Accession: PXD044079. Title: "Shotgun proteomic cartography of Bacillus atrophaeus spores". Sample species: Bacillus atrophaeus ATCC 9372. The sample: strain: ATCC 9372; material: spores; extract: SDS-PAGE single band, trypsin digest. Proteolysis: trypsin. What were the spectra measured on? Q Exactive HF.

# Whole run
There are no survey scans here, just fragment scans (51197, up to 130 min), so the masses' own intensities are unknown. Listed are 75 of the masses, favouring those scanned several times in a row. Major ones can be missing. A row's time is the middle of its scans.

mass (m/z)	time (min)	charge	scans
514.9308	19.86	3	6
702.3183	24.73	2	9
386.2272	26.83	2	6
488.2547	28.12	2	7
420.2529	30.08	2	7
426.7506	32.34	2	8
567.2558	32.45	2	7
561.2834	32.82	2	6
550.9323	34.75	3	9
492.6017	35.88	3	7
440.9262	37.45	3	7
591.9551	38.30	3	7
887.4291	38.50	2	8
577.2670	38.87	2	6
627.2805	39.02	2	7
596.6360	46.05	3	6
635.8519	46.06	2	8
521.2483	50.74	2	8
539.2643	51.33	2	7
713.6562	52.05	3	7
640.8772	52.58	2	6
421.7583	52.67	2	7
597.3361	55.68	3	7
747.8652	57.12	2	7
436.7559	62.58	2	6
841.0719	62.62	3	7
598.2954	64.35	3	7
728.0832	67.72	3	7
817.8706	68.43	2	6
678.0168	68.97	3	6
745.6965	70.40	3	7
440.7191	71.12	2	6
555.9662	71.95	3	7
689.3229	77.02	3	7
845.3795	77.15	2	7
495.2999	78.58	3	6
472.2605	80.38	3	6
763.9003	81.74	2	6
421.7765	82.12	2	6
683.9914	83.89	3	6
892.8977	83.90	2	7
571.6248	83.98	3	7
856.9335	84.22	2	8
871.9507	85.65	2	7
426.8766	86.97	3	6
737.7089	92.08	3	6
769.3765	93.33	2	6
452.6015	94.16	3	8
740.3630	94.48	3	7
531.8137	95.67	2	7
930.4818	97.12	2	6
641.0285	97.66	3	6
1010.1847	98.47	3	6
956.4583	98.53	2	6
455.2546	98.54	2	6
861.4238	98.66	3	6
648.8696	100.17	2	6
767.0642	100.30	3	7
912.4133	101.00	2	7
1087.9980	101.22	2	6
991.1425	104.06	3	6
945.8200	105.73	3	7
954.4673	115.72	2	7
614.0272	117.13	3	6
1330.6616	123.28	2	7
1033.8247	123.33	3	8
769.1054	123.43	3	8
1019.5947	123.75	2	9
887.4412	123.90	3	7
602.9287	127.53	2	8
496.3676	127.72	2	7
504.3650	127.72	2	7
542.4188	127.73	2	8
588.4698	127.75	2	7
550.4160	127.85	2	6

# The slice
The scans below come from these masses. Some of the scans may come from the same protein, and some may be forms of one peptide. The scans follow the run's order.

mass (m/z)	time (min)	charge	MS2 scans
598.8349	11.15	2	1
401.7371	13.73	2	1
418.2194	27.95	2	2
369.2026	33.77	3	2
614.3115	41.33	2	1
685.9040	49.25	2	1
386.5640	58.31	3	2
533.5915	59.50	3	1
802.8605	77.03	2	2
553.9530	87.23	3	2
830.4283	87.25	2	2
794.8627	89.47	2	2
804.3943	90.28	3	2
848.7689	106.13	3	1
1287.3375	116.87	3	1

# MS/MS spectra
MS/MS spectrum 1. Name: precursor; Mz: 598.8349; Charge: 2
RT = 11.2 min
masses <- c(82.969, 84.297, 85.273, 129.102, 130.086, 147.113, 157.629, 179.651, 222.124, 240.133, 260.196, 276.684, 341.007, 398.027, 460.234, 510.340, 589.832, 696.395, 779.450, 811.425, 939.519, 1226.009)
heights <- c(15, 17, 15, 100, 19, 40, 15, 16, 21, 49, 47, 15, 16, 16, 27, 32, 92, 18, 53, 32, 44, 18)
Candidate: EKKDADHIIK
Posterior probability: 99%
From: Serine--tRNA ligase (serS, A0ABM5M3A6)
What each peak is: 129.102 [y1-H2O]; 130.086 [y1-NH3]; 147.113 [y1]; 240.133 [b2-H2O]; 260.196 [y2]; 460.234 [b8-H2O++]; 510.340 [y4]; 589.832 [p-H2O++]; 696.395 [y6]; 811.425 [y7]; 939.519 [y8]

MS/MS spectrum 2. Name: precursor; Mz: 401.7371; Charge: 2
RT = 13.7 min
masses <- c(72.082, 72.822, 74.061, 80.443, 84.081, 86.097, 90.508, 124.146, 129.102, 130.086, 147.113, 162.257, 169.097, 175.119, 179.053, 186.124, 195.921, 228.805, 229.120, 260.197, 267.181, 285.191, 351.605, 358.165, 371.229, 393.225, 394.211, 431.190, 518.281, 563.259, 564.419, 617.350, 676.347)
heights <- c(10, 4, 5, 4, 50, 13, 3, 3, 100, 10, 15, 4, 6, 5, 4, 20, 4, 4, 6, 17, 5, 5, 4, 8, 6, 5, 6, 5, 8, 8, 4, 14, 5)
Candidate: GKVEELK
Posterior probability: 98%
From: Serine--tRNA ligase (serS, A0ABM5M3A6)
What each peak is: 72.082 [immonium V]; 84.081 [immonium K-NH3]; 86.097 [immonium L/I]; 129.102 [y1-H2O]; 130.086 [y1-NH3]; 147.113 [y1]; 169.097 [b2-NH3]; 186.124 [b2]; 260.197 [y2]; 267.181 [b3-H2O]; 285.191 [b3]; 371.229 [y3-H2O]; 393.225 [p-NH3++]; 518.281 [y4]; 617.350 [y5]

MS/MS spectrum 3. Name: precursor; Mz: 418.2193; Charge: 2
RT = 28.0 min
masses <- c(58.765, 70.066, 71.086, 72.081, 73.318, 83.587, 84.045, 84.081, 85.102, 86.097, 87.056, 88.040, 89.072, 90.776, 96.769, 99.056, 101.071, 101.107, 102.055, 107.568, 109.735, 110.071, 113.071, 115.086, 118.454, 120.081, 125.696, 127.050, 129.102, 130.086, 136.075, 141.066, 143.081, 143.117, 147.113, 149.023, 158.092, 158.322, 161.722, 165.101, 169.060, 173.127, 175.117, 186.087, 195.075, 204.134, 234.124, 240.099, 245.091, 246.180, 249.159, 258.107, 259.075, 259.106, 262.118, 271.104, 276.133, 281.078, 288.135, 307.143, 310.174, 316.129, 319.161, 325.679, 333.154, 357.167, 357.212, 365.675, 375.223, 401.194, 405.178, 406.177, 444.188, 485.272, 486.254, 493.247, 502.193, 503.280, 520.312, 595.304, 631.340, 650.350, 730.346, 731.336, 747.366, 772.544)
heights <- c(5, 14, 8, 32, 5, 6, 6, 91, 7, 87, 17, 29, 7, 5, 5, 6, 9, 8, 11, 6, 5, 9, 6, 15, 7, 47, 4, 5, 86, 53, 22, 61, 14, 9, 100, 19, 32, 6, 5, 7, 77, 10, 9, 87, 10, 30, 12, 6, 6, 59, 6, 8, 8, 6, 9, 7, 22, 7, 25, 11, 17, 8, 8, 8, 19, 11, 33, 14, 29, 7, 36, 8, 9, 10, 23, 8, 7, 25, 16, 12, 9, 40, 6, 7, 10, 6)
Candidate: ANFQEVK
Posterior probability: 99%
From: Serine--tRNA ligase (serS, A0ABM5M3A6)
What each peak is: 72.081 [immonium V]; 84.045 [immonium E-H2O]; 84.081 [immonium K-NH3]; 87.056 [immonium N]; 101.071 [immonium Q]; 101.107 [immonium K]; 102.055 [immonium E]; 120.081 [immonium F]; 129.102 [y1-H2O]; 130.086 [y1-NH3]; 147.113 [y1]; 158.092 [a2]; 169.060 [b2-NH3]; 186.087 [b2]; 234.124 [internal-NF-CO]; 240.099 [internal-QE-H2O]; 246.180 [y2]; 258.107 [internal-QE]; 262.118 [internal-NF]; 276.133 [internal-FQ]; 316.129 [b3-NH3]; 325.679 [y5++]; 333.154 [b3]; 357.212 [y3-H2O]; 375.223 [y3]; 405.178 [internal-FQE]; 444.188 [b4-NH3]; 485.272 [y4-H2O]; 486.254 [y4-NH3]; 503.280 [y4]; 650.350 [y5]; 747.366 [y6-NH3]

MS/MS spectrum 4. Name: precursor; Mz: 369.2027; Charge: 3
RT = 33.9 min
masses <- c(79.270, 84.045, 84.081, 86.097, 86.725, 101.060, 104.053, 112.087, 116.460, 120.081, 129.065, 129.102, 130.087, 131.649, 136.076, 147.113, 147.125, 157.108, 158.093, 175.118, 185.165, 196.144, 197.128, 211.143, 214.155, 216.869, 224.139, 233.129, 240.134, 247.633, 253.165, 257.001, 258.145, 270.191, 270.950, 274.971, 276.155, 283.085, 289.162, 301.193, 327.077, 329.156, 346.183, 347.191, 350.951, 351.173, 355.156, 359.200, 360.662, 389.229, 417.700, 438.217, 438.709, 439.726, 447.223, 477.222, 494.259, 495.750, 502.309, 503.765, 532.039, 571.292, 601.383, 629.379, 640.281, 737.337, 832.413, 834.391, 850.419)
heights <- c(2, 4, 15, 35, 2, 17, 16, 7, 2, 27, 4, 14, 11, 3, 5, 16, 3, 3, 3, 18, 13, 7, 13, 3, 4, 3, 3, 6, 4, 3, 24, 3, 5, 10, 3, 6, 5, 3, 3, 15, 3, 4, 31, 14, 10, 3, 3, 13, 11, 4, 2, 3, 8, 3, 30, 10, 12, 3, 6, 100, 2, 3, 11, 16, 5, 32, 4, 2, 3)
Candidate: VLRPYMGNR
Posterior probability: 99%
From: Serine--tRNA ligase (serS, A0ABM5M3A6)
What each peak is: 86.097 [immonium L/I]; 104.053 [immonium M]; 112.087 [immonium R-NH3]; 136.076 [immonium Y]; 157.108 [y1-H2O]; 158.093 [y1-NH3]; 175.118 [y1]; 185.165 [a2]; 270.191 [internal-LR]; 289.162 [y2]; 329.156 [y3-NH3]; 346.183 [y3]; 360.662 [y6-NH3++]; 438.709 [y7-NH3++]; 447.223 [y7++]; 477.222 [y4]; 503.765 [y8++]; 601.383 [a5]; 629.379 [b5]; 640.281 [y5]; 737.337 [y6]

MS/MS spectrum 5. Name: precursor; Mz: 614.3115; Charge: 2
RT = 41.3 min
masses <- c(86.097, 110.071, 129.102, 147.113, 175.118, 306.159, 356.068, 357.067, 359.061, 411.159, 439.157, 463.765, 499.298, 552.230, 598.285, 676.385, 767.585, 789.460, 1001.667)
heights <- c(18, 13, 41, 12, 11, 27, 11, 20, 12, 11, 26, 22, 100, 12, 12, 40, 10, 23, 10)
Candidate: DADHIIKEMR
Posterior probability: 99%
From: Serine--tRNA ligase (serS, A0ABM5M3A6)
What each peak is: 86.097 [immonium L/I]; 110.071 [immonium H]; 175.118 [y1]; 306.159 [y2]; 411.159 [a4]; 439.157 [b4]; 463.765 [y7++]; 676.385 [y5]; 789.460 [y6]

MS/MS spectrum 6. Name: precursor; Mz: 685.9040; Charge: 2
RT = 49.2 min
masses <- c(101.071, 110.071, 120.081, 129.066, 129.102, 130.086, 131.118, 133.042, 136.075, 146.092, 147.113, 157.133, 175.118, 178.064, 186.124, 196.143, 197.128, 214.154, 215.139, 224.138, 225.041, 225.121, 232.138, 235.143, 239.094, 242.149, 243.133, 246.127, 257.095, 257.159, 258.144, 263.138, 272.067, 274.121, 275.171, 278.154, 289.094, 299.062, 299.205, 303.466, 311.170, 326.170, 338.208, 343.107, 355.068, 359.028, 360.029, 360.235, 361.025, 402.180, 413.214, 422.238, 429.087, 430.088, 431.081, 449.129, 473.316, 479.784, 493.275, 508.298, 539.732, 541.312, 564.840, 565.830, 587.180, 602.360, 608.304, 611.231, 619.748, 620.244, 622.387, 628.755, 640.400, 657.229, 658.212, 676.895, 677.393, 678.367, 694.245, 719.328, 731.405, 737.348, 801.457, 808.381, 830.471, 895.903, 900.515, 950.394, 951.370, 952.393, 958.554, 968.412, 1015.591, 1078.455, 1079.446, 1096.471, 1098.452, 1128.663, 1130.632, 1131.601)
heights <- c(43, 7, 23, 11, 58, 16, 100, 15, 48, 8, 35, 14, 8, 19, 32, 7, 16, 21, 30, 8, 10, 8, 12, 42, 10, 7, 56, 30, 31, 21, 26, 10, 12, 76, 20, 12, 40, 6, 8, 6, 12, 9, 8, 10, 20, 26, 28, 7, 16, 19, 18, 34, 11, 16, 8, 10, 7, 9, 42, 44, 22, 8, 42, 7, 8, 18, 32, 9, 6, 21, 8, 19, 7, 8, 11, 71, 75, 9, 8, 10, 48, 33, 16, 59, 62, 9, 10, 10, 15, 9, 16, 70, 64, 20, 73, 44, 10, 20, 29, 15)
Candidate: ELIGKVEELKGR
Posterior probability: 99%
From: Serine--tRNA ligase (serS, A0ABM5M3A6)
What each peak is: 175.118 [y1]; 215.139 [a2]; 225.121 [b2-H2O]; 232.138 [y2]; 243.133 [b2]; 299.205 [internal-IGK]; 338.208 [b3-H2O]; 360.235 [y3]; 473.316 [y4]; 479.784 [y8++]; 508.298 [y9++]; 564.840 [y10++]; 602.360 [y5]; 622.387 [b6-H2O]; 640.400 [b6]; 676.895 [p-H2O++]; 677.393 [p-NH3++]; 731.405 [y6]; 830.471 [y7]; 958.554 [y8]; 1015.591 [y9]; 1128.663 [y10]
Probable co-eluting peptide: LC(+57.02)QC(+57.02)AEDAFQK (2+, m/z 685.30): 147.113 [y1]; 274.121 [b2]; 275.171 [y2]; 402.180 [b3]; 422.238 [y3]; 493.275 [y4]; 608.304 [y5]; 737.348 [y6]; 808.381 [y7]; 968.412 [y8]; 1096.471 [y9]

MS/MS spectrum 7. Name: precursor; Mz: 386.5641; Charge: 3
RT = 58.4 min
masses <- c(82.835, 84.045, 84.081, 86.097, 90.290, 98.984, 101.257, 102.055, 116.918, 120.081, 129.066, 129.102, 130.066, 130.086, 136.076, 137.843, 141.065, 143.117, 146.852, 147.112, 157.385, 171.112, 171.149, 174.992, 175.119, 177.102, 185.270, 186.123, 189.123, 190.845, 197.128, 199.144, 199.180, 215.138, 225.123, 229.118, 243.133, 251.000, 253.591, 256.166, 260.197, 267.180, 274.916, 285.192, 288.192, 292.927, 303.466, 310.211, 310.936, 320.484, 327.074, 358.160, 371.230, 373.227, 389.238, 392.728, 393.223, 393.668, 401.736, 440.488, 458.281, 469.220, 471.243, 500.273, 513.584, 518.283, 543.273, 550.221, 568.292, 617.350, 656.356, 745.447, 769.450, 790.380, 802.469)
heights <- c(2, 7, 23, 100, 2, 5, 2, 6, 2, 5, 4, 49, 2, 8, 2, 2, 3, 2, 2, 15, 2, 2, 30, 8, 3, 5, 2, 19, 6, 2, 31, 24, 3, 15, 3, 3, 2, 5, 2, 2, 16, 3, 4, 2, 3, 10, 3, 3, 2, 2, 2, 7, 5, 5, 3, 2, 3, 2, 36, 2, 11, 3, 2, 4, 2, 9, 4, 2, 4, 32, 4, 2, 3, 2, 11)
Compared with scan 6, the neutral mass is about 213.12 Da lighter. Recurring here: scan 6's b2. Moved by the same mass: scan 6's y3 to 147.112 (y1 here), y4 to 260.197 (y2 here), y5 to 389.238 (y3 here), y6 to 518.283 (y4 here), y7 to 617.350 (y5 here).
Candidate: ELIGKVEELK
Posterior probability: 99%
From: Serine--tRNA ligase (serS, A0ABM5M3A6)
What each peak is: 84.045 [immonium E-H2O]; 84.081 [immonium K-NH3]; 86.097 [immonium L/I]; 102.055 [a1]; 129.102 [y1-H2O]; 130.086 [y1-NH3]; 143.117 [internal-IG-CO]; 147.112 [y1]; 171.112 [internal-IG]; 186.123 [internal-GK]; 215.138 [a2]; 225.123 [b2-H2O]; 229.118 [internal-VE]; 243.133 [b2]; 260.197 [y2]; 285.192 [internal-GKV]; 358.160 [internal-VEE]; 371.230 [y3-H2O]; 373.227 [y6++]; 389.238 [y3]; 392.728 [y7-H2O++]; 393.223 [y7-NH3++]; 401.736 [y7++]; 458.281 [y8++]; 471.243 [internal-VEEL]; 500.273 [y4-H2O]; 518.283 [y4]; 617.350 [y5]; 745.447 [y6]; 769.450 [b7]; 802.469 [y7]

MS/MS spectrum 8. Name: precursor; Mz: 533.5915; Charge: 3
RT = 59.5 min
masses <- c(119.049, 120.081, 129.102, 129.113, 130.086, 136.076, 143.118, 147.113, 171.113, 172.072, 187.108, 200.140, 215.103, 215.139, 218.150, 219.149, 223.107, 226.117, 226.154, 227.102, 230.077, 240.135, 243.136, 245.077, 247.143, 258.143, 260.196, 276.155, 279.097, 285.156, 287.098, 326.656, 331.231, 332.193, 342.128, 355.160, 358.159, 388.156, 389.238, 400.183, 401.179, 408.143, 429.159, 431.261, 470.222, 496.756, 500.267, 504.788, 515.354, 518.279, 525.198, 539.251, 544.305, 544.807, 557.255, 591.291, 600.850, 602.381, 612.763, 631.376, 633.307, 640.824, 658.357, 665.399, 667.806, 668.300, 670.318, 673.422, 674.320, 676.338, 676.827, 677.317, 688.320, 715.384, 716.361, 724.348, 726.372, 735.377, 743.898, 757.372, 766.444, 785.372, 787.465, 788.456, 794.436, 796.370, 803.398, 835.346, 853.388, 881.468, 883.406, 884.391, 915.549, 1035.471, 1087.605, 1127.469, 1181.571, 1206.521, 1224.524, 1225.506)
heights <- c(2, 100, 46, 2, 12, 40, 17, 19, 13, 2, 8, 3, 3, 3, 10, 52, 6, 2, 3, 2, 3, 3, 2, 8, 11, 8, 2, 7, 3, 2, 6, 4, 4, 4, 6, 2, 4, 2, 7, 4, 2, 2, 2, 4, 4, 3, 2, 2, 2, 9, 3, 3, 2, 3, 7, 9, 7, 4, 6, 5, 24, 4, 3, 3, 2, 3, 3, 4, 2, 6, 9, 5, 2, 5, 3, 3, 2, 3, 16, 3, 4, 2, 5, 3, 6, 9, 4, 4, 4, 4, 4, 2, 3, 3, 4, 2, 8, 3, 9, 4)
Candidate: FVKPEDSYDELEK
Posterior probability: 99%
From: Serine--tRNA ligase (serS, A0ABM5M3A6)
What each peak is: 120.081 [immonium F]; 129.102 [y1-H2O]; 130.086 [y1-NH3]; 136.076 [immonium Y]; 147.113 [y1]; 215.139 [internal-EL-CO]; 219.149 [a2]; 226.154 [internal-KP]; 227.102 [internal-PE]; 243.136 [internal-EL]; 245.077 [internal-ED]; 247.143 [b2]; 258.143 [y2-H2O]; 276.155 [y2]; 279.097 [internal-YD]; 342.128 [internal-PED]; 358.159 [internal-DEL]; 389.238 [y3]; 429.159 [internal-PEDS]; 470.222 [internal-KPED]; 500.267 [y4-H2O]; 518.279 [y4]; 612.763 [y10++]; 633.307 [y5]; 667.806 [y11-H2O++]; 668.300 [y11-NH3++]; 716.361 [b6]; 785.372 [b7-H2O]; 796.370 [y6]; 803.398 [b7]; 883.406 [y7]; 1127.469 [y9]; 1206.521 [y10-H2O]; 1224.524 [y10]
Probable co-eluting peptide: EGKGSQTLYSIVGQK (3+, m/z 532.29): 332.193 [y3]; 431.261 [y4]; 631.376 [y6]; 688.320 [b7]; 794.436 [y7]

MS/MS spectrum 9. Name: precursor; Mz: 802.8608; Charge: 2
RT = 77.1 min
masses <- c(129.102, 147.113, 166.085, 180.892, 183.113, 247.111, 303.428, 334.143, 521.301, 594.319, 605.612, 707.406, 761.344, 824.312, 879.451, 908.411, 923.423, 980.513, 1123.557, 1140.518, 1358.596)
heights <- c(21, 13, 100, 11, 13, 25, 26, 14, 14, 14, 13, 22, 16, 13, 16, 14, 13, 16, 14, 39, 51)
Candidate: VM(+15.99)SMC(+57.02)TGDLGFTAAK
Posterior probability: 99%
From: Serine--tRNA ligase (serS, A0ABM5M3A6)
What each peak is: 129.102 [y1-H2O]; 147.113 [y1]; 183.113 [b2-CH4SO]; 247.111 [b2]; 334.143 [b3]; 594.319 [y6]; 707.406 [y7]; 879.451 [y9]; 980.513 [y10]; 1140.518 [y11]; 1358.596 [y13]

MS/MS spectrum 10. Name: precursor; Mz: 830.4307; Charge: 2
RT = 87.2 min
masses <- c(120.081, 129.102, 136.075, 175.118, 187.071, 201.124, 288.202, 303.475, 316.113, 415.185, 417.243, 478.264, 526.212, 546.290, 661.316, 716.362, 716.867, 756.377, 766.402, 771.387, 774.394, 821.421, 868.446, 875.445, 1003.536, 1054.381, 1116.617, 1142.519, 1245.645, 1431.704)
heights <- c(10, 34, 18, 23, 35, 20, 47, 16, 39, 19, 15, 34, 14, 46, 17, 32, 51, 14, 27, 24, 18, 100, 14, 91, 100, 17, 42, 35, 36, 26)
Candidate: EVGEEIKTLDEELR
Posterior probability: 90%
From: Serine--tRNA ligase (serS, A0ABM5M3A6)
What each peak is: 175.118 [y1]; 187.071 [internal-GE]; 201.124 [a2]; 288.202 [y2]; 316.113 [internal-GEE]; 415.185 [b4]; 417.243 [y3]; 526.212 [b5-H2O]; 546.290 [y4]; 661.316 [y5]; 716.362 [y12++]; 716.867 [y12++ iso1]; 756.377 [y6-H2O]; 774.394 [y6]; 821.421 [p-H2O++]; 868.446 [b8-H2O]; 875.445 [y7]; 1003.536 [y8]; 1116.617 [y9]; 1245.645 [y10]; 1431.704 [y12]

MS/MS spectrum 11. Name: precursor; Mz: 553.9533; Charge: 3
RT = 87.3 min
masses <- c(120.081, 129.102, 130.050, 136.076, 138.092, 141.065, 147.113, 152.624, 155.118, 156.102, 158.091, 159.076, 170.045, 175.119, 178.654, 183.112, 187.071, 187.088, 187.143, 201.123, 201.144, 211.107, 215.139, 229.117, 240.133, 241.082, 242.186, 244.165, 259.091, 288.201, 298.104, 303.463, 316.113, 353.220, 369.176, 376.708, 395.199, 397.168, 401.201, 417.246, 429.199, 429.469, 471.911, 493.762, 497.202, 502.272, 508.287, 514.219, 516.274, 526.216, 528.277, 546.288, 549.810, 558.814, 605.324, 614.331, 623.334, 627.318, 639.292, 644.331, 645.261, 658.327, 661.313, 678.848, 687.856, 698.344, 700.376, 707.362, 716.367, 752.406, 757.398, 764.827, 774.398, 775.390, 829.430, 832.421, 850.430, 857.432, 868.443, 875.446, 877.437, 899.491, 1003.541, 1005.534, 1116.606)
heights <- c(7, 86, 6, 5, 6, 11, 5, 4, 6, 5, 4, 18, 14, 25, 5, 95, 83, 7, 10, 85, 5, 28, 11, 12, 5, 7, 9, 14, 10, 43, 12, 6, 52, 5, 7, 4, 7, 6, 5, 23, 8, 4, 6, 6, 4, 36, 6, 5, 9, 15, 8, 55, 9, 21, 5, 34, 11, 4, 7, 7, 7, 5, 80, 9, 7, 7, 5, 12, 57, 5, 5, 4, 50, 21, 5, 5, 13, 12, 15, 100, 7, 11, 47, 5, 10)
Same neutral mass as scan 10, at another charge and at about the same time. The peaks in common include that scan's y2, y3, y4, y5, y6, y7, y8 and y12++.
Candidate: EVGEEIKTLDEELR
Posterior probability: 99%
From: Serine--tRNA ligase (serS, A0ABM5M3A6)
What each peak is: 158.091 [y1-NH3]; 159.076 [internal-GE-CO]; 175.119 [y1]; 187.071 [internal-GE]; 187.143 [internal-TL-CO]; 201.123 [a2]; 211.107 [b2-H2O]; 215.139 [internal-TL]; 229.117 [b2]; 241.082 [internal-EE-H2O]; 242.186 [internal-IK]; 259.091 [internal-EE]; 288.201 [y2]; 298.104 [internal-GEE-H2O]; 316.113 [internal-GEE]; 397.168 [b4-H2O]; 417.246 [y3]; 429.199 [internal-GEEI]; 493.762 [y8-NH3++]; 502.272 [y8++]; 526.216 [b5-H2O]; 528.277 [y4-H2O]; 546.288 [y4]; 549.810 [y9-H2O++]; 558.814 [y9++]; 614.331 [y10-H2O++]; 623.334 [y10++]; 639.292 [b6-H2O]; 661.313 [y5]; 678.848 [y11-H2O++]; 687.856 [y11++]; 707.362 [y12-H2O++]; 716.367 [y12++]; 757.398 [y13-NH3++]; 774.398 [y6]; 857.432 [y7-H2O]; 868.443 [b8-H2O]; 875.446 [y7]; 1003.541 [y8]
Probable co-eluting peptide: QAAENMIAAIQGNTPK (3+, m/z 552.95): 147.113 [y1]; 244.165 [y2]; 516.274 [y5]; 644.331 [y6]; 645.261 [b6]; 899.491 [y9]

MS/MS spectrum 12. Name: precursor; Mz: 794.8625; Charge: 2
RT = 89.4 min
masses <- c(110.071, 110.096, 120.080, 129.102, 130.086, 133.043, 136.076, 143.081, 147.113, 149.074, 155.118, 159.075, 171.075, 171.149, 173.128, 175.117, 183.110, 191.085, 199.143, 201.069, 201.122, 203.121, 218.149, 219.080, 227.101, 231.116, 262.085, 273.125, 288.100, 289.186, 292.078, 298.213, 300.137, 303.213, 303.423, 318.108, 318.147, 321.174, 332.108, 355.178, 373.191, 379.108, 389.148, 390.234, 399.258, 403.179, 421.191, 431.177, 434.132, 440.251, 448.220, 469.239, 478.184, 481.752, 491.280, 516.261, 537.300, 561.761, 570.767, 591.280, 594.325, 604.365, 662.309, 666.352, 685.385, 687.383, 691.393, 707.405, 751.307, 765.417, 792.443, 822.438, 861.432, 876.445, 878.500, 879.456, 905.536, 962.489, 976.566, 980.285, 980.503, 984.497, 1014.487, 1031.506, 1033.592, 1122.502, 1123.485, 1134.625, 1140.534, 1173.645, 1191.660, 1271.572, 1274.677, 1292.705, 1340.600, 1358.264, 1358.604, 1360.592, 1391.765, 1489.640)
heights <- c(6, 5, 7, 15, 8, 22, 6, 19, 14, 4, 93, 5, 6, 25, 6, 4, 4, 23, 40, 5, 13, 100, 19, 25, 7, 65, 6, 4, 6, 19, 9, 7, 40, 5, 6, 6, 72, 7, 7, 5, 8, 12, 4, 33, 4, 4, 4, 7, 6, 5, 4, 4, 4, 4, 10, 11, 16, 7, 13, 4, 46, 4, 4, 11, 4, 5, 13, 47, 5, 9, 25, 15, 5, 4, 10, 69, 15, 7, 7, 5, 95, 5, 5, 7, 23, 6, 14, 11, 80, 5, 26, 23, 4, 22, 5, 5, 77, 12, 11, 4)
Relative to scan 9, this peptide measures about 16.00 Da lighter. Shared peaks include that scan's y1, y6, y7, y9, y10, y11 and y13. Moved by the same mass: that scan's b2 to 231.116, b3 to 318.147.
Candidate: VMSMC(+57.02)TGDLGFTAAK
Posterior probability: 99%
From: Serine--tRNA ligase (serS, A0ABM5M3A6)
What each peak is: 120.080 [immonium F]; 129.102 [y1-H2O]; 130.086 [y1-NH3]; 133.043 [immonium C(cam)]; 143.081 [internal-AA]; 147.113 [y1]; 159.075 [internal-TG]; 191.085 [internal-MS-CO]; 201.069 [internal-MS-H2O]; 201.122 [y2-NH3]; 203.121 [a2]; 218.149 [y2]; 219.080 [internal-MS]; 231.116 [b2]; 262.085 [internal-C(+57.02)T]; 289.186 [y3]; 292.078 [internal-MC(+57.02)]; 300.137 [b3-H2O]; 318.147 [b3]; 379.108 [internal-SMC(+57.02)]; 390.234 [y4]; 431.177 [b4-H2O]; 434.132 [internal-C(+57.02)TGD]; 481.752 [y10-H2O++]; 537.300 [y5]; 561.761 [y11-H2O++]; 570.767 [y11++]; 594.325 [y6]; 707.405 [y7]; 822.438 [y8]; 879.456 [y9]; 962.489 [y10-H2O]; 980.503 [y10]; 1140.534 [y11]; 1271.572 [y12]; 1340.600 [y13-H2O]; 1358.604 [y13]; 1489.640 [y14]
Probable co-eluting peptide: VVVTGTGAITSIGLSSK (2+, m/z 795.46): 199.143 [b2]; 298.213 [b3]; 321.174 [y3]; 399.258 [b4]; 491.280 [y5]; 604.365 [y6]; 685.385 [b8]; 691.393 [y7]; 792.443 [y8]; 976.566 [y10]; 1033.592 [y11]; 1191.660 [y13]; 1292.705 [y14]; 1391.765 [y15]

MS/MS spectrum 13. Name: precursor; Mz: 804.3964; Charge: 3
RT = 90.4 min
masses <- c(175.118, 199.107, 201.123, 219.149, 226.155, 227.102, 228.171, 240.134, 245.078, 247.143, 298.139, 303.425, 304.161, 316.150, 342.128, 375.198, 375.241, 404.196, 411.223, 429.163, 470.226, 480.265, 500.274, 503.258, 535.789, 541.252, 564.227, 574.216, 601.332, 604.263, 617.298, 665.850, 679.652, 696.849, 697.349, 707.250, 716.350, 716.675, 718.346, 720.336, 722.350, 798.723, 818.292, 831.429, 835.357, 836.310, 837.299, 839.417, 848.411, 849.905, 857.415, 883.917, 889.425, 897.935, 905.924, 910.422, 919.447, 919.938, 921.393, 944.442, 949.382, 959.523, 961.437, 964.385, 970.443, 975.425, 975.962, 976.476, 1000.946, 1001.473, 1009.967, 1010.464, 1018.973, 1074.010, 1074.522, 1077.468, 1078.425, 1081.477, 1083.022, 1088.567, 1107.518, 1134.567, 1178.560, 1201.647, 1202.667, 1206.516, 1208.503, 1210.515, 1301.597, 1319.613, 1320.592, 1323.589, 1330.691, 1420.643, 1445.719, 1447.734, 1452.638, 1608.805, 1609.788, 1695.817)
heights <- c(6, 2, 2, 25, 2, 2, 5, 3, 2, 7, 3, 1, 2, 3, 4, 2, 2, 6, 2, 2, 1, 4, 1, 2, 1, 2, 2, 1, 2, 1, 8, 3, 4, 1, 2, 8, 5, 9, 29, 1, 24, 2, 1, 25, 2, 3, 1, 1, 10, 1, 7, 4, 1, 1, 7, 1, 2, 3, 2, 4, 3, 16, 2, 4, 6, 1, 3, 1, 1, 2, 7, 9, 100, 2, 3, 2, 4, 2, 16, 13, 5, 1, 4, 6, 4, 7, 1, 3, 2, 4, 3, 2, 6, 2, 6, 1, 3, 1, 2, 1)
Against scan 8, the neutral mass is about 812.41 Da heavier. Shared peaks include that scan's b2. Moved by the same mass: that scan's y1 to 959.523 (y8 here), y2 to 1088.567 (y9 here), y3 to 1201.647 (y10 here), y4 to 1330.691 (y11 here), y5 to 1445.719 (y12 here).
Candidate: FVKPEDSYDELEKLTNQAER
Posterior probability: 99%
From: Serine--tRNA ligase (serS, A0ABM5M3A6)
What each peak is: 175.118 [y1]; 199.107 [internal-PE-CO]; 219.149 [a2]; 226.155 [internal-KP]; 227.102 [internal-PE]; 228.171 [internal-VK]; 245.078 [internal-ED]; 247.143 [b2]; 304.161 [y2]; 342.128 [internal-PED]; 375.198 [y3]; 375.241 [b3]; 429.163 [internal-PEDS]; 470.226 [internal-KPED]; 480.265 [y8++]; 500.274 [internal-ELEK]; 503.258 [y4]; 601.332 [b5]; 617.298 [y5]; 665.850 [y11++]; 679.652 [y17+++]; 707.250 [internal-PEDSYD]; 718.346 [y6]; 722.350 [y18+++]; 798.723 [p-NH3+++]; 831.429 [y7]; 848.411 [y14++]; 889.425 [b15-NH3++]; 897.935 [b15++]; 905.924 [y15++]; 959.523 [y8]; 961.437 [y16-H2O++]; 970.443 [y16++]; 1009.967 [y17-H2O++]; 1010.464 [y17-H2O++ iso1]; 1018.973 [y17++]; 1074.010 [y18-H2O++]; 1081.477 [b9]; 1083.022 [y18++]; 1088.567 [y9]; 1201.647 [y10]; 1210.515 [b10]; 1330.691 [y11]; 1445.719 [y12]; 1452.638 [b12]; 1695.817 [y14]

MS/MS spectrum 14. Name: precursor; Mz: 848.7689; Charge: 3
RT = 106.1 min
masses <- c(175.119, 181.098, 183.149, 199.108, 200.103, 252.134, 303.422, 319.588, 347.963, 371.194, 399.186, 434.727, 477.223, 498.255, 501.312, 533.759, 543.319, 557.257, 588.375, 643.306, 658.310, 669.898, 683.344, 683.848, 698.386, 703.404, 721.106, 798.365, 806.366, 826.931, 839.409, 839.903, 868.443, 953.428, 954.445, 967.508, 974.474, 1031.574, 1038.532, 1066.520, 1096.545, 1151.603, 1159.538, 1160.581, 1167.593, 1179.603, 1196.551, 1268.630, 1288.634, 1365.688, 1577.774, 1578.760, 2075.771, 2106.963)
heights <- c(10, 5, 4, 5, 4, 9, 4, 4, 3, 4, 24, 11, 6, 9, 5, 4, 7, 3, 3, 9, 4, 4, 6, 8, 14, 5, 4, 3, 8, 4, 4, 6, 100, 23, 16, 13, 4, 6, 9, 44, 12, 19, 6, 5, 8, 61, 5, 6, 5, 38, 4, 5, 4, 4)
Candidate: IREEDYFLIPTAEVPITNMHR
Posterior probability: 99%
From: Serine--tRNA ligase (serS, A0ABM5M3A6)
What each peak is: 175.119 [y1]; 181.098 [internal-PT-H2O]; 199.108 [internal-PT]; 399.186 [internal-PTAE]; 434.727 [y7++]; 477.223 [b7++]; 498.255 [internal-PTAEV]; 533.759 [b8++]; 557.257 [y4]; 643.306 [b5]; 658.310 [y5]; 683.344 [y12++]; 683.848 [y12++ iso1]; 806.366 [b6]; 868.443 [y7]; 953.428 [b7]; 967.508 [y8]; 1066.520 [b8]; 1096.545 [y9]; 1151.603 [a9]; 1167.593 [y10]; 1179.603 [b9]; 1268.630 [y11]; 1365.688 [y12]; 1577.774 [b13]

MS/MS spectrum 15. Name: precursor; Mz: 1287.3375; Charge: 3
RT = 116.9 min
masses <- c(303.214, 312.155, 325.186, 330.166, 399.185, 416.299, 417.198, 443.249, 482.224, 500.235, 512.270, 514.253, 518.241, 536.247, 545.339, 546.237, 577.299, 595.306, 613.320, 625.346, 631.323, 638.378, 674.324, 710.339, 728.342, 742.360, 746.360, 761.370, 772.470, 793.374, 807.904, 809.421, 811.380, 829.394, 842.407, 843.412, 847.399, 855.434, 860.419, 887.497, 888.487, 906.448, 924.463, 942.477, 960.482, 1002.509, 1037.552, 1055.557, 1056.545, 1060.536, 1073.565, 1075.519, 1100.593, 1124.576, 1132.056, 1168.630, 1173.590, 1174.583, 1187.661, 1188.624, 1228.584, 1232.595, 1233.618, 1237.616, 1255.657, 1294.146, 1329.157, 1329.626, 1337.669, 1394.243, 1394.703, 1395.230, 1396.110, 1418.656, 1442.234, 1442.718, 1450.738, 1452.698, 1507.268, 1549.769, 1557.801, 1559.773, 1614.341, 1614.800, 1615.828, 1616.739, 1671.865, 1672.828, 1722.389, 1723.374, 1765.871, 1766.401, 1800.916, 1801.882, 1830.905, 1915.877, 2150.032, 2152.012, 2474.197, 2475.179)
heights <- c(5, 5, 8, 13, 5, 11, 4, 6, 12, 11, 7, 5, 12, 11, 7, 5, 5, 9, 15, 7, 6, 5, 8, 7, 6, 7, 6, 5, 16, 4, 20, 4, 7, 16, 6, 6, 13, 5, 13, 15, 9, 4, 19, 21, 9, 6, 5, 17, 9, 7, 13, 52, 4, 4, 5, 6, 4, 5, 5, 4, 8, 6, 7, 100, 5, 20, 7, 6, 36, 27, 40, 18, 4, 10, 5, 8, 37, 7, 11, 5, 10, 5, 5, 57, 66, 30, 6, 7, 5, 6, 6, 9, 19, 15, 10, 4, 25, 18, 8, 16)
Candidate: TVESTLDTILLSIPNIPHDSVPVGETEDDNIEIRK
Posterior probability: 99%
From: Serine--tRNA ligase (serS, A0ABM5M3A6)
What each peak is: 303.214 [y2]; 312.155 [b3-H2O]; 325.186 [internal-IPN]; 330.166 [b3]; 399.185 [b4-H2O]; 416.299 [y3]; 417.198 [b4]; 443.249 [internal-LDTI]; 500.235 [b5-H2O]; 518.241 [b5]; 536.247 [internal-PHDSV]; 545.339 [y4]; 613.320 [b6-H2O]; 631.323 [b6]; 674.324 [internal-PNIPHD]; 728.342 [b7-H2O]; 746.360 [b7]; 772.470 [y6]; 807.904 [y14++]; 829.394 [b8-H2O]; 847.399 [b8]; 887.497 [y7]; 942.477 [b9-H2O]; 960.482 [b9]; 1002.509 [y8]; 1055.557 [b10-H2O]; 1073.565 [b10]; 1075.519 [y19++]; 1132.056 [y20++]; 1168.630 [b11-H2O]; 1228.584 [y22-H2O++]; 1232.595 [y10]; 1237.616 [y22++]; 1255.657 [b12-H2O]; 1294.146 [y23++]; 1329.157 [y24-NH3++]; 1337.669 [y24++]; 1418.656 [y12]; 1442.234 [y26-NH3++]; 1450.738 [y26++]; 1507.268 [y27++]; 1557.801 [y28++]; 1614.800 [y14]; 1671.865 [y30++]; 1722.389 [y31++]; 1765.871 [y32++]; 1800.916 [y16]; 1915.877 [y17]; 2150.032 [y19]; 2474.197 [y22]

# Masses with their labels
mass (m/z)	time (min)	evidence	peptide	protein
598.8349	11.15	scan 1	EKKDADHIIK	serS
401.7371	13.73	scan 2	GKVEELK	serS
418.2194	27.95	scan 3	ANFQEVK	serS
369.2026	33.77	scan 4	VLRPYMGNR	serS
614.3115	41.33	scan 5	DADHIIKEMR	serS
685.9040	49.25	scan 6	ELIGKVEELKGR	serS
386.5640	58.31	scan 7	ELIGKVEELK	serS
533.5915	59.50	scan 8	FVKPEDSYDELEK	serS
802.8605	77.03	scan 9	VM(+15.99)SMC(+57.02)TGDLGFTAAK	serS
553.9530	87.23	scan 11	EVGEEIKTLDEELR	serS
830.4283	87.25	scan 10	EVGEEIKTLDEELR	serS
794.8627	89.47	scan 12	VMSMC(+57.02)TGDLGFTAAK	serS
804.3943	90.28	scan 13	FVKPEDSYDELEKLTNQAER	serS
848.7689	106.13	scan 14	IREEDYFLIPTAEVPITNMHR	serS
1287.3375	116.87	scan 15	TVESTLDTILLSIPNIPHDSVPVGETEDDNIEIRK	serS

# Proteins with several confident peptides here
- Scans 1, 2, 3, 4, 5, 6, 7, 8, 9, 10, 11, 12, 13, 14 and 15: 13 peptides of Serine--tRNA ligase (serS, A0ABM5M3A6). These scans cover residues 9-15, 40-51, 65-126, 221-241, 289-308, 319-333 and 412-420 of its 425 residues.